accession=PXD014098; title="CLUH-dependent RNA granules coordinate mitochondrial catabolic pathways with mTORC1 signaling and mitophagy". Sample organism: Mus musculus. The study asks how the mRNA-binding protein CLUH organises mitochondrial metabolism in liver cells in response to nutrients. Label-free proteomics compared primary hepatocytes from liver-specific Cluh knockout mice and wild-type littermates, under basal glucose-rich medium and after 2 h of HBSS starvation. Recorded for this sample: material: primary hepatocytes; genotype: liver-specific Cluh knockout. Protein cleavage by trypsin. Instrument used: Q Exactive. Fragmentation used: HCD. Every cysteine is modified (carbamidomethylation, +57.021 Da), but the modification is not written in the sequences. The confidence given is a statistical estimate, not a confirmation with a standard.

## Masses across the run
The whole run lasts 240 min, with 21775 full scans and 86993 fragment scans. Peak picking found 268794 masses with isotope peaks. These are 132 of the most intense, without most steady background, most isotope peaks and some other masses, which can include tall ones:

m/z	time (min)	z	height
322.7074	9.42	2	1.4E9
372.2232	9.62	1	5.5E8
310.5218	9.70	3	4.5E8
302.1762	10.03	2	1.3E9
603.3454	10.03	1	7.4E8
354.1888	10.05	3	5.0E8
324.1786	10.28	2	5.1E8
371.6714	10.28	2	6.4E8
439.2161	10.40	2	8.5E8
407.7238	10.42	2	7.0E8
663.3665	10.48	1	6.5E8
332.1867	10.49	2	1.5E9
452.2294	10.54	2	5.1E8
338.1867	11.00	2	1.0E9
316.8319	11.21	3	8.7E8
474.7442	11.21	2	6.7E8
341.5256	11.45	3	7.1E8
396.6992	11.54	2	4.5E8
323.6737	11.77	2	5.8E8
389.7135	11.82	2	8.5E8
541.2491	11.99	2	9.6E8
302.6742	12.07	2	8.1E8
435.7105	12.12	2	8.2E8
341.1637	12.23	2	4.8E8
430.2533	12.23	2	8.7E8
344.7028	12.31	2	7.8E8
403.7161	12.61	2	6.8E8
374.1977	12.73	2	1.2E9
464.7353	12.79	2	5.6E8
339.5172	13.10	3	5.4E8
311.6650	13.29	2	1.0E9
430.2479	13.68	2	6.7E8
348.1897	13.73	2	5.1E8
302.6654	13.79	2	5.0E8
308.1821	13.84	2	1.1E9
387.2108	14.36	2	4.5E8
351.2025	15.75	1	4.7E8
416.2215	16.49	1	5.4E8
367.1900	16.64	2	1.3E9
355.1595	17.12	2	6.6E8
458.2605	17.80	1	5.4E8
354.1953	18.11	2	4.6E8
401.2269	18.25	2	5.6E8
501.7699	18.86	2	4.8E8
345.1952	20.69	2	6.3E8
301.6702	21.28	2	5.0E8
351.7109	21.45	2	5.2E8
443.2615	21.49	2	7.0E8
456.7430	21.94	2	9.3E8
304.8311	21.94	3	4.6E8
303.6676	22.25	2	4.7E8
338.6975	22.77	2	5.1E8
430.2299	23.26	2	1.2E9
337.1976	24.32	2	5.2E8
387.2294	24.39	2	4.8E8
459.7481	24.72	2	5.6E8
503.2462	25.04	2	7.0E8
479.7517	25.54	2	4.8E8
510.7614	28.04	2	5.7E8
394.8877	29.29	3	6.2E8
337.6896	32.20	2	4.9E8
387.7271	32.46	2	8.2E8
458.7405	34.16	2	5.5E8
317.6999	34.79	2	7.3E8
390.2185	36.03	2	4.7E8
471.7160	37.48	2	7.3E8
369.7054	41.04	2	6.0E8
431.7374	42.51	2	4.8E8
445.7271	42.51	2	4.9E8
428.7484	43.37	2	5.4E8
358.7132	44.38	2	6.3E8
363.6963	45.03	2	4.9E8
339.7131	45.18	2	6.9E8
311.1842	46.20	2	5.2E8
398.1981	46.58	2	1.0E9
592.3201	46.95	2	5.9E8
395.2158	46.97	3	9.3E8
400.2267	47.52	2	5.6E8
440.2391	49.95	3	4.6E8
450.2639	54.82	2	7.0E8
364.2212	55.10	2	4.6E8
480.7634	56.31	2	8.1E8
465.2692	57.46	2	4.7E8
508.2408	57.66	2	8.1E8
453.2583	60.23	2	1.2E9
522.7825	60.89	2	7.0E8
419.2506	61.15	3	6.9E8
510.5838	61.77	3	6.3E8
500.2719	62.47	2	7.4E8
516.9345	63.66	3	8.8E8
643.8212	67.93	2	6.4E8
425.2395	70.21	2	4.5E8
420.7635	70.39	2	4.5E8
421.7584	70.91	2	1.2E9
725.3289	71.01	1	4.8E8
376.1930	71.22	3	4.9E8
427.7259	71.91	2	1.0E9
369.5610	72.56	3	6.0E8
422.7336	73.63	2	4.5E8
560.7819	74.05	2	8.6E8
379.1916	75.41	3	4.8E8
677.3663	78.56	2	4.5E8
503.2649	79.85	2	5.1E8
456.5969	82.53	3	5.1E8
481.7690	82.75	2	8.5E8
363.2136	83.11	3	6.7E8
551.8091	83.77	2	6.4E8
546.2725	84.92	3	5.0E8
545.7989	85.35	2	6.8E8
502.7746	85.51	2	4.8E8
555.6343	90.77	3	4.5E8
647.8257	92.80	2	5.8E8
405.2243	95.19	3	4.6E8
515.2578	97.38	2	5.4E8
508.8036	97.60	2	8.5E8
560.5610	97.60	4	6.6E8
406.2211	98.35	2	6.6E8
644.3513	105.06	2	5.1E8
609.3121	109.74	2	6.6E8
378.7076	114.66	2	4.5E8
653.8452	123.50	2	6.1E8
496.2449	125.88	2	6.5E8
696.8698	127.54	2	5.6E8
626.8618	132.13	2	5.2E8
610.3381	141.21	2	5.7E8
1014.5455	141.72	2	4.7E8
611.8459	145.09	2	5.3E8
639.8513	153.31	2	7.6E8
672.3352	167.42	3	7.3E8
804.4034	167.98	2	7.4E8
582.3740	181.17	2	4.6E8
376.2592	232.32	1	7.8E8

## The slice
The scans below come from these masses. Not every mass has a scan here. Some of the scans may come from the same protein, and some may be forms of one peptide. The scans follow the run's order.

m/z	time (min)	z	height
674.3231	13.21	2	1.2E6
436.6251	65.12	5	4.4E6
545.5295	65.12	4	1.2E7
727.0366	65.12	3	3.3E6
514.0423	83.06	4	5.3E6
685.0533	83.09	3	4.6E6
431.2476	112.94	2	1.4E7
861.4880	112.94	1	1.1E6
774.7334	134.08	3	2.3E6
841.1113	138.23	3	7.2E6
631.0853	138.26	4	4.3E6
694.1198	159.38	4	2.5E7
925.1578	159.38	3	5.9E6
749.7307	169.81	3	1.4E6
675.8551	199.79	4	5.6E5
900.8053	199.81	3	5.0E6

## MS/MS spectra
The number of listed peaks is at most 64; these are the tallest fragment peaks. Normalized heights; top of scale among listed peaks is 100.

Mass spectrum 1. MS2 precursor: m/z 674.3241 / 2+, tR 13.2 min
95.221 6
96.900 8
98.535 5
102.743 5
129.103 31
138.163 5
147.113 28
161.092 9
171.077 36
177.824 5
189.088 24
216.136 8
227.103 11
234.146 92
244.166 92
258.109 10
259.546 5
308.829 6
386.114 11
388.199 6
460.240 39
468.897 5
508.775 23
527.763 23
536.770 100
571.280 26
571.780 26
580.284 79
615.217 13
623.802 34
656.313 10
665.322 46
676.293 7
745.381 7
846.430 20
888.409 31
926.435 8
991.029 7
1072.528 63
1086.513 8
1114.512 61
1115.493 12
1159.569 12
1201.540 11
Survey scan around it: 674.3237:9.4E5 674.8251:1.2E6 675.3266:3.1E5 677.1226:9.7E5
Rank 1: TSSPETREPESK - 99%
Ions assigned: 129.103 is y1-H2O, 147.113 is y1, 161.092 is a2, 171.077 is b2-H2O, 189.088 is b2, 216.136 is y2-H2O, 227.103 is internal PE, 234.146 is y2, 258.109 is b3-H2O, 460.240 is y4, 527.763 is y9-H2O^2+, 536.770 is y9^2+, 571.280 is y5-H2O, 571.780 is y10-NH3^2+, 580.284 is y10^2+, 623.802 is y11^2+, 665.322 is parent-H2O^2+, 745.381 is y6, 846.430 is y7, 888.409 is b8, 1072.528 is y9, 1086.513 is a10, 1114.512 is b10, 1159.569 is y10, 1201.540 is b11

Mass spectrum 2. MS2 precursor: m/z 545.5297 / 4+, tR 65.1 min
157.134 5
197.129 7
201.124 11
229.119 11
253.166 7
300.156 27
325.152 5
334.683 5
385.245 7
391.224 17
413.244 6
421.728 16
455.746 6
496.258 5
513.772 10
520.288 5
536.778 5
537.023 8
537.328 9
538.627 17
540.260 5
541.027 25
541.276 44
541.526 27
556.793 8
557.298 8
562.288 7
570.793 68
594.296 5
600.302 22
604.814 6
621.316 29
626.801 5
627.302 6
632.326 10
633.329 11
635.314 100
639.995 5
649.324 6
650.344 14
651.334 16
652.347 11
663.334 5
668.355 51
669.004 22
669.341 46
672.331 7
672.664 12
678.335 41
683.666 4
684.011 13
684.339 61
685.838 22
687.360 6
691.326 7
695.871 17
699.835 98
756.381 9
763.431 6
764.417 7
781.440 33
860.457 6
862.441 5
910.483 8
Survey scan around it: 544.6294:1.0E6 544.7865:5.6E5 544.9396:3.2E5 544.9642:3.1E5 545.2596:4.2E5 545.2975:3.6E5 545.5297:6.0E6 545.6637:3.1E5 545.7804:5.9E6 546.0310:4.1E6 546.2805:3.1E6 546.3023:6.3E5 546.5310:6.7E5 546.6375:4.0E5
Rank 1: IRETGERPSNEEIMRFSK - 99%
Ions assigned: 253.166 is b2-NH3, 334.683 is y5^2+, 391.224 is y6^2+, 421.728 is b7^2+, 455.746 is y7^2+, 513.772 is b9^2+, 520.288 is y4-NH3, 541.027 is parent-H2O^4+, 541.276 is parent-NH3^4+, 541.526 is parent-NH3^4+ isotope, 570.793 is b10^2+, 594.296 is y15^3+, 600.302 is b15^3+, 626.801 is b11-NH3^2+, 627.302 is b11-NH3^2+ isotope, 635.314 is b11^2+, 649.324 is b16^3+, 650.344 is y5-H2O, 651.334 is y5-NH3, 668.355 is y5, 678.335 is b17^3+, 691.326 is b12-NH3^2+, 699.835 is b12^2+, 756.381 is b13^2+, 763.431 is y6-H2O, 764.417 is y6-NH3, 781.440 is y6, 910.483 is y7

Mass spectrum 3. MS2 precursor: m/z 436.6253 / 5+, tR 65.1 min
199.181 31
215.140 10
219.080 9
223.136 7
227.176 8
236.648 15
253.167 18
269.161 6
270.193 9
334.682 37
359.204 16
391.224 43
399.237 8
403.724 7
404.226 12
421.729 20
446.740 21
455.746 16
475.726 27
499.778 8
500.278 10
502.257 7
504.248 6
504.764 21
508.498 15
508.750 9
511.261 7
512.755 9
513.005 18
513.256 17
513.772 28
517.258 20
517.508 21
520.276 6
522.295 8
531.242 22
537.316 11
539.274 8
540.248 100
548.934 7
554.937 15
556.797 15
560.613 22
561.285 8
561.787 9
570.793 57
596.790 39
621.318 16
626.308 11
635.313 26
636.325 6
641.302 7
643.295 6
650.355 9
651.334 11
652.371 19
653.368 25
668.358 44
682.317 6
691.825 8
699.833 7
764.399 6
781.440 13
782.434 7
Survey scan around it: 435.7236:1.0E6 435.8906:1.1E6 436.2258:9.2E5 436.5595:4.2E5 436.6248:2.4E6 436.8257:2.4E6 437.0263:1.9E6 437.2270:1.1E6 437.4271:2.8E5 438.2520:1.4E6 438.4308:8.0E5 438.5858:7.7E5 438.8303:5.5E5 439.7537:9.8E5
Same neutral mass as scan 2, at another charge and at about the same time. The peaks in common include that scan's b10^2+, b11^2+, b12^2+, y5, y5^2+, y6, y6^2+ and y7^2+.
Rank 1: IRETGERPSNEEIMRFSK - 99%
Ions assigned: 253.167 is b2-NH3, 269.161 is y4^2+, 270.193 is b2, 334.682 is y5^2+, 391.224 is y6^2+, 399.237 is b3, 421.729 is b7^2+, 446.740 is y7-H2O^2+, 455.746 is y7^2+, 504.764 is b9-H2O^2+, 511.261 is y8-H2O^2+, 513.772 is b9^2+, 537.316 is y4, 560.613 is y14^3+, 561.787 is b10-H2O^2+, 570.793 is b10^2+, 626.308 is b11-H2O^2+, 635.313 is b11^2+, 651.334 is y5-NH3, 668.358 is y5, 699.833 is b12^2+, 781.440 is y6

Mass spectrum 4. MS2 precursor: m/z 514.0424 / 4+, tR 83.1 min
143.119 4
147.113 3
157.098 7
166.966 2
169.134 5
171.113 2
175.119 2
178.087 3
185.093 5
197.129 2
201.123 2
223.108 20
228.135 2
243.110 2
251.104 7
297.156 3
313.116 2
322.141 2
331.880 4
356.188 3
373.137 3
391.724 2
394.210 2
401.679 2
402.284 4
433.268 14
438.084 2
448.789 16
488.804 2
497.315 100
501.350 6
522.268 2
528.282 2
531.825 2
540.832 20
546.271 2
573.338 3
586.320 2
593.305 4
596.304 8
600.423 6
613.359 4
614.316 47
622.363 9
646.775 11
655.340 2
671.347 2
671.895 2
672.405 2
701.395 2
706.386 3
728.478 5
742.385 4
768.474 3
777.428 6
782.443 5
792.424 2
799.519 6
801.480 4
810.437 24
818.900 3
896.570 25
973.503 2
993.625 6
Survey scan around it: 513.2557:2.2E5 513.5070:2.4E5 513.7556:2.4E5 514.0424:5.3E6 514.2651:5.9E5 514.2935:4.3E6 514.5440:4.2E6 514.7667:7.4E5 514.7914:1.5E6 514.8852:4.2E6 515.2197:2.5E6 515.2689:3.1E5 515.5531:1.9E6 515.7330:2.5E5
Rank 1: KLEEGGPVYSPPAQVVVRK - 99%
Ions assigned: 147.113 is y1, 157.098 is internal SP-CO, 169.134 is internal PV-CO, 185.093 is internal SP, 197.129 is internal PV, 223.108 is internal YS-CO, 228.135 is internal QV, 251.104 is internal YS, 297.156 is internal PAQ, 331.880 is y9^3+, 356.188 is b7^2+, 373.137 is internal EEGG, 394.210 is internal PPAQ, 402.284 is y3, 448.789 is y8^2+, 488.804 is y9-NH3^2+, 497.315 is y9^2+, 501.350 is y4, 531.825 is y10-H2O^2+, 540.832 is y10^2+, 586.320 is a6, 596.304 is b6-H2O, 600.423 is y5, 613.359 is y11-H2O^2+, 614.316 is b6, 622.363 is y11^2+, 671.895 is y12^2+, 728.478 is y6, 782.443 is a8, 792.424 is b8-H2O, 799.519 is y7, 810.437 is b8, 896.570 is y8, 973.503 is b9, 993.625 is y9

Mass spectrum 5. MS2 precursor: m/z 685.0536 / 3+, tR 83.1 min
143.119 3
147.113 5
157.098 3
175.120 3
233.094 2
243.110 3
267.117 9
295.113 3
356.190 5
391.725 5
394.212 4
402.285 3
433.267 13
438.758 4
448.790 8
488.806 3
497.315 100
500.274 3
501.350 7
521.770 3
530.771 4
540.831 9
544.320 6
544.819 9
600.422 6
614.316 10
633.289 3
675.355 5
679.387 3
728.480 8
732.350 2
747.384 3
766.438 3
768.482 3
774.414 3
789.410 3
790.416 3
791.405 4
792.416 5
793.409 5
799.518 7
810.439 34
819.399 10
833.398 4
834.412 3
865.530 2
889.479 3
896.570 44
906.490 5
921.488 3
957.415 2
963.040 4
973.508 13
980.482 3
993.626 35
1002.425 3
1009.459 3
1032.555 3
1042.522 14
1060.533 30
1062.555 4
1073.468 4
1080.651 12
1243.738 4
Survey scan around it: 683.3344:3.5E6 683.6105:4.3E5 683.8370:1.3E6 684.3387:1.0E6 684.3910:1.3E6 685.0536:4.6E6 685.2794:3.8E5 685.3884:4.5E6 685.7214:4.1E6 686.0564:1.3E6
Same neutral mass as scan 4, at another charge and at about the same time. The peaks in common include scan 4's y5, y6, y7, y8, y8^2+, y9, y9^2+ and y10^2+.
Rank 1: KLEEGGPVYSPPAQVVVRK - 99%
Ions assigned: 147.113 is y1, 356.190 is b7^2+, 394.212 is internal PPAQ, 402.285 is y3, 448.790 is y8^2+, 488.806 is y9-NH3^2+, 497.315 is y9^2+, 500.274 is b4, 501.350 is y4, 521.770 is b10-H2O^2+, 530.771 is b10^2+, 540.831 is y10^2+, 600.422 is y5, 614.316 is b6, 679.387 is parent-NH3^3+, 728.480 is y6, 793.409 is b8-NH3, 799.518 is y7, 810.439 is b8, 896.570 is y8, 906.490 is y17^2+, 963.040 is y18^2+, 973.508 is b9, 993.626 is y9, 1042.522 is b10-H2O, 1060.533 is b10, 1080.651 is y10

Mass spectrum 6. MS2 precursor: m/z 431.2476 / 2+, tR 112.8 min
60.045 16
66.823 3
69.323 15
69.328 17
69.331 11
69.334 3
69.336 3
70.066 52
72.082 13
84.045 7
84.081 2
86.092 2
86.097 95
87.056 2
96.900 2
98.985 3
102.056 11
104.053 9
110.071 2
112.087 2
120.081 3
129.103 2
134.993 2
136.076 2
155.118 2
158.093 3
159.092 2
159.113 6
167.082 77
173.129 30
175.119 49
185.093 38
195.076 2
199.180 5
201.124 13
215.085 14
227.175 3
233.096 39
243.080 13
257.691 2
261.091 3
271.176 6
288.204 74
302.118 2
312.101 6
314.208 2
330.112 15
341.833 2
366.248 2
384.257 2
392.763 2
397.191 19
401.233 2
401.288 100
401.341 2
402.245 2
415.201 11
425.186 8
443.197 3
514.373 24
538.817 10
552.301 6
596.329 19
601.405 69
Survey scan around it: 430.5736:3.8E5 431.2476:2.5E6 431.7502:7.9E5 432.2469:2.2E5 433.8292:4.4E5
Rank 1: (+42.01)-M(+15.99)ASILLR - 98%
Ions assigned: 60.045 is Imm-S, 86.097 is Imm-L/I, 104.053 is Imm-M, 112.087 is Imm-R-NH3, 158.093 is y1-NH3, 173.129 is internal SI-CO, 175.119 is y1, 199.180 is internal IL-CO, 201.124 is internal SI, 227.175 is internal IL, 233.096 is a2, 243.080 is b2-H2O, 257.691 is y4^2+, 261.091 is b2, 271.176 is y2-NH3, 288.204 is y2, 314.208 is internal SIL, 330.112 is b3-H2O, 384.257 is y3-NH3, 401.288 is y3, 443.197 is b4-H2O, 514.373 is y4, 601.405 is y5

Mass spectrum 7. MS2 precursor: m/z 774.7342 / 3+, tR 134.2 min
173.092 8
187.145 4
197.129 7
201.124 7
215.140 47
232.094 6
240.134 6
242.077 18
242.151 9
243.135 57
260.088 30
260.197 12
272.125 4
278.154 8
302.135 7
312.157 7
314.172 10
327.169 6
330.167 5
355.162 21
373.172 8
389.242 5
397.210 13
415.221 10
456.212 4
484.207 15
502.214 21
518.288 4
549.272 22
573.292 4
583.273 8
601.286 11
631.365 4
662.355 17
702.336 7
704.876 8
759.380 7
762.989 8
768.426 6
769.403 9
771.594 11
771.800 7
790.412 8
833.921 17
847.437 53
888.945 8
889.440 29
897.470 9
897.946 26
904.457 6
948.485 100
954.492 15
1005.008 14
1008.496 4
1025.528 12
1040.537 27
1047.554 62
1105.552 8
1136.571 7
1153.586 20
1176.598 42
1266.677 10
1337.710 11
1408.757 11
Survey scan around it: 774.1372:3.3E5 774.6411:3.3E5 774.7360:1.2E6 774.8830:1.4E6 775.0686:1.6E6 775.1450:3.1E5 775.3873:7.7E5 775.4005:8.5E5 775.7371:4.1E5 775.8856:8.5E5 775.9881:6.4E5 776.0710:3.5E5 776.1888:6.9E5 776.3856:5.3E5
Rank 1: LEATLQEEAAIQQEHLEELK - 99%
Ions assigned: 173.092 is internal AT, 215.140 is a2, 242.151 is internal LQ, 243.135 is b2, 260.197 is y2, 272.125 is internal EAA, 302.135 is internal EAT, 314.172 is b3, 389.242 is y3, 397.210 is b4-H2O, 415.221 is b4, 518.288 is y4, 631.365 is y5, 704.876 is y12^2+, 768.426 is y6, 769.403 is y13^2+, 833.921 is y14^2+, 888.945 is y15-H2O^2+, 889.440 is y15-NH3^2+, 897.470 is y7, 897.946 is y15^2+, 954.492 is y16^2+, 1005.008 is y17^2+, 1008.496 is y8-NH3, 1025.528 is y8, 1040.537 is y18^2+, 1136.571 is y9-NH3, 1153.586 is y9, 1266.677 is y10, 1337.710 is y11, 1408.757 is y12
Probably mixed in: DGSLEVTGQLGDVMK, 2+, precursor 774.88. Ions: 260.088 is b3, 278.154 is y2, 373.172 is b4, 502.214 is b5, 549.272 is y5, 601.286 is b6, 662.355 is y6, 702.336 is b7, 790.412 is y7, 847.437 is y8, 948.485 is y9, 1047.554 is y10, 1176.598 is y11

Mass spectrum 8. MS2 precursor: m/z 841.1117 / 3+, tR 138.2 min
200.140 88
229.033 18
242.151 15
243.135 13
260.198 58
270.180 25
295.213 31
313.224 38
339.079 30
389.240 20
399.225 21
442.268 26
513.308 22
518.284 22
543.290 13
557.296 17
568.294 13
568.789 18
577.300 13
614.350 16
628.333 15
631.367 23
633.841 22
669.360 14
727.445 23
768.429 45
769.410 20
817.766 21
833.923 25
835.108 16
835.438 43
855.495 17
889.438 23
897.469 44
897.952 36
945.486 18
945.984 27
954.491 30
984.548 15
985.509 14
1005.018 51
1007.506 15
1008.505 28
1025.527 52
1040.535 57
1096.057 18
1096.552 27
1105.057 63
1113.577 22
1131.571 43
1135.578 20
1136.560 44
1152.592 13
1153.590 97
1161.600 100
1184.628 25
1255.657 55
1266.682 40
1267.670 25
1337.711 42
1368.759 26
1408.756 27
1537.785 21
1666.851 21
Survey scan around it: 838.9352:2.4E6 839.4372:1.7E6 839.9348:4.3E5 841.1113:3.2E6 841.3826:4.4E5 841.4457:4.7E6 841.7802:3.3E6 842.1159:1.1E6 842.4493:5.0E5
Compared with scan 7, the neutral mass is about 199.13 Da heavier. Recurring here: that scan's y10, y11, y12, y14^2+, y15^2+, y16^2+, y17^2+ and y18^2+. Shifted by that mass: that scan's b2 to 442.268 (b4 here), b3 to 513.308 (b5 here), b4 to 614.350 (b6 here).
Rank 1: AKLEATLQEEAAIQQEHLEELK - 99%
Ions assigned: 200.140 is b2, 242.151 is internal LQ, 243.135 is internal LE, 260.198 is y2, 295.213 is b3-H2O, 313.224 is b3, 389.240 is y3, 442.268 is b4, 513.308 is b5, 518.284 is y4, 557.296 is b10^2+, 568.294 is y9-H2O^2+, 568.789 is y9-NH3^2+, 577.300 is y9^2+, 614.350 is b6, 628.333 is b12^2+, 631.367 is y5, 633.841 is y10^2+, 669.360 is y11^2+, 727.445 is b7, 768.429 is y6, 833.923 is y14^2+, 835.108 is parent-H2O^3+, 835.438 is parent-NH3^3+, 855.495 is b8, 889.438 is y15-NH3^2+, 897.469 is y7, 897.952 is y15^2+, 945.486 is y16-H2O^2+, 945.984 is b17^2+, 954.491 is y16^2+, 984.548 is b9, 1005.018 is y17^2+, 1008.505 is y8-NH3, 1025.527 is y8, 1040.535 is y18^2+, 1096.057 is y19-H2O^2+, 1096.552 is b10-NH3, 1105.057 is y19^2+, 1113.577 is b10, 1131.571 is b20^2+, 1135.578 is y9-H2O, 1136.560 is y9-NH3, 1152.592 is y20-H2O^2+, 1153.590 is y9, 1161.600 is y20^2+, 1184.628 is b11, 1255.657 is b12, 1266.682 is y10, 1337.711 is y11, 1368.759 is b13, 1408.756 is y12, 1537.785 is y13, 1666.851 is y14

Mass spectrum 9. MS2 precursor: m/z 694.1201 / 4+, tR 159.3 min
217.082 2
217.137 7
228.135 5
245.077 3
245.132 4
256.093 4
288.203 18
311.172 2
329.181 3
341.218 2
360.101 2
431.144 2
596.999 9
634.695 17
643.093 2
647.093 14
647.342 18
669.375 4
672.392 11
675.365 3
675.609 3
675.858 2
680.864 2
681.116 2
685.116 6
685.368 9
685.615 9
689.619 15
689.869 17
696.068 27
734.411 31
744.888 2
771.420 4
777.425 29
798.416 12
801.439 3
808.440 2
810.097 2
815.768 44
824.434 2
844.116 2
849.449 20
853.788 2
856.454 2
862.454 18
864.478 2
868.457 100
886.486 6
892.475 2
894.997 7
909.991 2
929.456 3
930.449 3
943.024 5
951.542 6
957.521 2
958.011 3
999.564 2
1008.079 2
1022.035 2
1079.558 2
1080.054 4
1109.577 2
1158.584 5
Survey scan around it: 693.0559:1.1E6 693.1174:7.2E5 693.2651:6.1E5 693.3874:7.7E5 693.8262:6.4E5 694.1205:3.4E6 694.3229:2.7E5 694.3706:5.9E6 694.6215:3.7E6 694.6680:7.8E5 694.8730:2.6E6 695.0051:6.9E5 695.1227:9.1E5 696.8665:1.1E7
Rank 1: GLGTDEDAIIGILAYRNTAQRQEIR - 90%
Ions assigned: 217.082 is internal TD, 228.135 is b3, 245.077 is internal DE, 288.203 is y2, 311.172 is b4-H2O, 329.181 is b4, 360.101 is internal DED, 431.144 is internal DEDA, 596.999 is y15^3+, 634.695 is y16^3+, 672.392 is y17^3+, 689.619 is parent-H2O^4+, 689.869 is parent-NH3^4+, 696.068 is y18^3+, 734.411 is y19^3+, 744.888 is y12-NH3^2+, 777.425 is y20^3+, 815.768 is y21^3+, 849.449 is y22^3+, 868.457 is y23^3+, 886.486 is y15-NH3^2+, 894.997 is y15^2+, 943.024 is y16-NH3^2+, 951.542 is y16^2+, 999.564 is y17-NH3^2+, 1008.079 is y17^2+

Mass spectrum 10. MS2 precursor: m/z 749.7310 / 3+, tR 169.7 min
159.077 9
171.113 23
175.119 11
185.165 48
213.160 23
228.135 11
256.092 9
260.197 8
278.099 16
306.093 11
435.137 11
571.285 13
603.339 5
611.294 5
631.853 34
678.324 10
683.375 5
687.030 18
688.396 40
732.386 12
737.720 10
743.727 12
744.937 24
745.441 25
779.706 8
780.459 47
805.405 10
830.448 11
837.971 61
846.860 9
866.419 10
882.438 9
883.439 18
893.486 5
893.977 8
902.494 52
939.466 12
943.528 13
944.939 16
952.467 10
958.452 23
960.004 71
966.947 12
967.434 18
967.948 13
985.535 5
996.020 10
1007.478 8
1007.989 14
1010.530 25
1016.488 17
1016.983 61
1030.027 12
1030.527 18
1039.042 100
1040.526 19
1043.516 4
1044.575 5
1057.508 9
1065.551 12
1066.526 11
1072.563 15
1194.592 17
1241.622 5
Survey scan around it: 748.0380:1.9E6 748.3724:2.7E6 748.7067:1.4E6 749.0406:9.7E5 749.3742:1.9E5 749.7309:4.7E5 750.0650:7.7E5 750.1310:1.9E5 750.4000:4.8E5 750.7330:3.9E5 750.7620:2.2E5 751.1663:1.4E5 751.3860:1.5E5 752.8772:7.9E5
Compared with scan 9, this peptide measures about 526.28 Da lighter. Shared peaks include scan 9's b3. Moved by the same mass, divided by the ion's charge: scan 9's y15^2+ to 631.853 (y11^2+ here), y16^2+ to 688.396 (y12^2+ here), y17^2+ to 744.937 (y13^2+ here).
Rank 1: GLGTDEDAIIGILAYRNTAQR - 99%
Ions assigned: 159.077 is internal GT, 171.113 is b2, 175.119 is y1, 228.135 is b3, 603.339 is y10^2+, 631.853 is y11^2+, 688.396 is y12^2+, 743.727 is parent-H2O^3+, 744.937 is y13^2+, 745.441 is y13^2+ isotope, 780.459 is y14^2+, 837.971 is y15^2+, 893.486 is y16-H2O^2+, 893.977 is y16-NH3^2+, 902.494 is y16^2+, 960.004 is y17^2+, 1010.530 is y18^2+, 1030.027 is y19-H2O^2+, 1030.527 is y19-NH3^2+, 1039.042 is y19^2+

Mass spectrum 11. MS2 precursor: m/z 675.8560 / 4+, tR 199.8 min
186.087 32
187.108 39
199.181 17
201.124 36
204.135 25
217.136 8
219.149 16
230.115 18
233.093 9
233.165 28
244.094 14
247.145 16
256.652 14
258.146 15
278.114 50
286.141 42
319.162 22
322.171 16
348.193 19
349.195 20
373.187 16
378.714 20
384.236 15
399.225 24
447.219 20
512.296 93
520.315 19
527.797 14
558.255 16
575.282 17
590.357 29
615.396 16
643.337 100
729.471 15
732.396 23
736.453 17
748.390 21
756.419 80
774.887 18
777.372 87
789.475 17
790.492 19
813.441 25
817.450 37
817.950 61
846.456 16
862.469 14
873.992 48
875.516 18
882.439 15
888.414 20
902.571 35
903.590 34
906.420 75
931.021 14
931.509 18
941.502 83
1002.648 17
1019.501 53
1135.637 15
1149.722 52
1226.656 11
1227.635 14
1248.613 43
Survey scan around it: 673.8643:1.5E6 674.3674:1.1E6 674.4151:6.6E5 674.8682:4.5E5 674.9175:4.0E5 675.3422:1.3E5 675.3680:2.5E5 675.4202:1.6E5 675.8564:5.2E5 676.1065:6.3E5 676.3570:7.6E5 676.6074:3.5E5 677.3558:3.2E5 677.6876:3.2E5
Rank 1: RVQQMIGQIDGLITQLETTQQDGK - 99%
Ions assigned: 186.087 is internal GQ, 187.108 is y2-NH3, 204.135 is y2, 230.115 is internal TQ, 244.094 is internal QD, 256.652 is b4^2+, 286.141 is internal IDG, 319.162 is y3, 322.171 is b5^2+, 378.714 is b6^2+, 384.236 is b3, 399.225 is internal IDGL, 447.219 is y4, 512.296 is b4, 527.797 is b9^2+, 558.255 is y5-NH3, 575.282 is y5, 643.337 is b5, 756.419 is b6, 777.372 is y7, 813.441 is b7, 888.414 is y8-H2O, 906.420 is y8, 941.502 is b8, 1019.501 is y9, 1248.613 is y11

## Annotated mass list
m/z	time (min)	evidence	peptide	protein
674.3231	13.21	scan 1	TSSPETREPESK	Sympk
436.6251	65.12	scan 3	IRETGERPSNEEIMRFSK	Letm1
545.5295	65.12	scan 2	IRETGERPSNEEIMRFSK	Letm1
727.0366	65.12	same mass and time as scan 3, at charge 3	IRETGERPSNEEIMRFSK	Letm1
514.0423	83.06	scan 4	KLEEGGPVYSPPAQVVVRK	Letm1
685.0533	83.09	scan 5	KLEEGGPVYSPPAQVVVRK	Letm1
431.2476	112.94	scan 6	(+42.01)-M(+15.99)ASILLR	Letm1
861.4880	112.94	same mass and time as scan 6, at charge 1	(+42.01)-M(+15.99)ASILLR	Letm1
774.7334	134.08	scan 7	LEATLQEEAAIQQEHLEELK	Letm1
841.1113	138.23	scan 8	AKLEATLQEEAAIQQEHLEELK	Letm1
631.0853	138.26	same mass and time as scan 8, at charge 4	AKLEATLQEEAAIQQEHLEELK	Letm1
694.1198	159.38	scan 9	GLGTDEDAIIGILAYRNTAQRQEIR	Anxa4
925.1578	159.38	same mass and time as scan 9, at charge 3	GLGTDEDAIIGILAYRNTAQRQEIR	Anxa4
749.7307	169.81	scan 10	GLGTDEDAIIGILAYRNTAQR	Anxa4
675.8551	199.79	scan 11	RVQQMIGQIDGLITQLETTQQDGK	Letm1
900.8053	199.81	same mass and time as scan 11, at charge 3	RVQQMIGQIDGLITQLETTQQDGK	Letm1

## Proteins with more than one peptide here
- Scans 2, 3, 4, 5, 6, 7, 8 and 11: 6 peptides of Mitochondrial proton/calcium exchanger protein (Letm1, Q9Z2I0). These scans cover residues 1-7, 132-150, 292-309, 463-484 and 610-633 of its 738 residues.
- Scans 9 and 10: 2 peptides of Annexin A4 (Anxa4, P97429). These scans cover residues 29-53 of its 319 residues.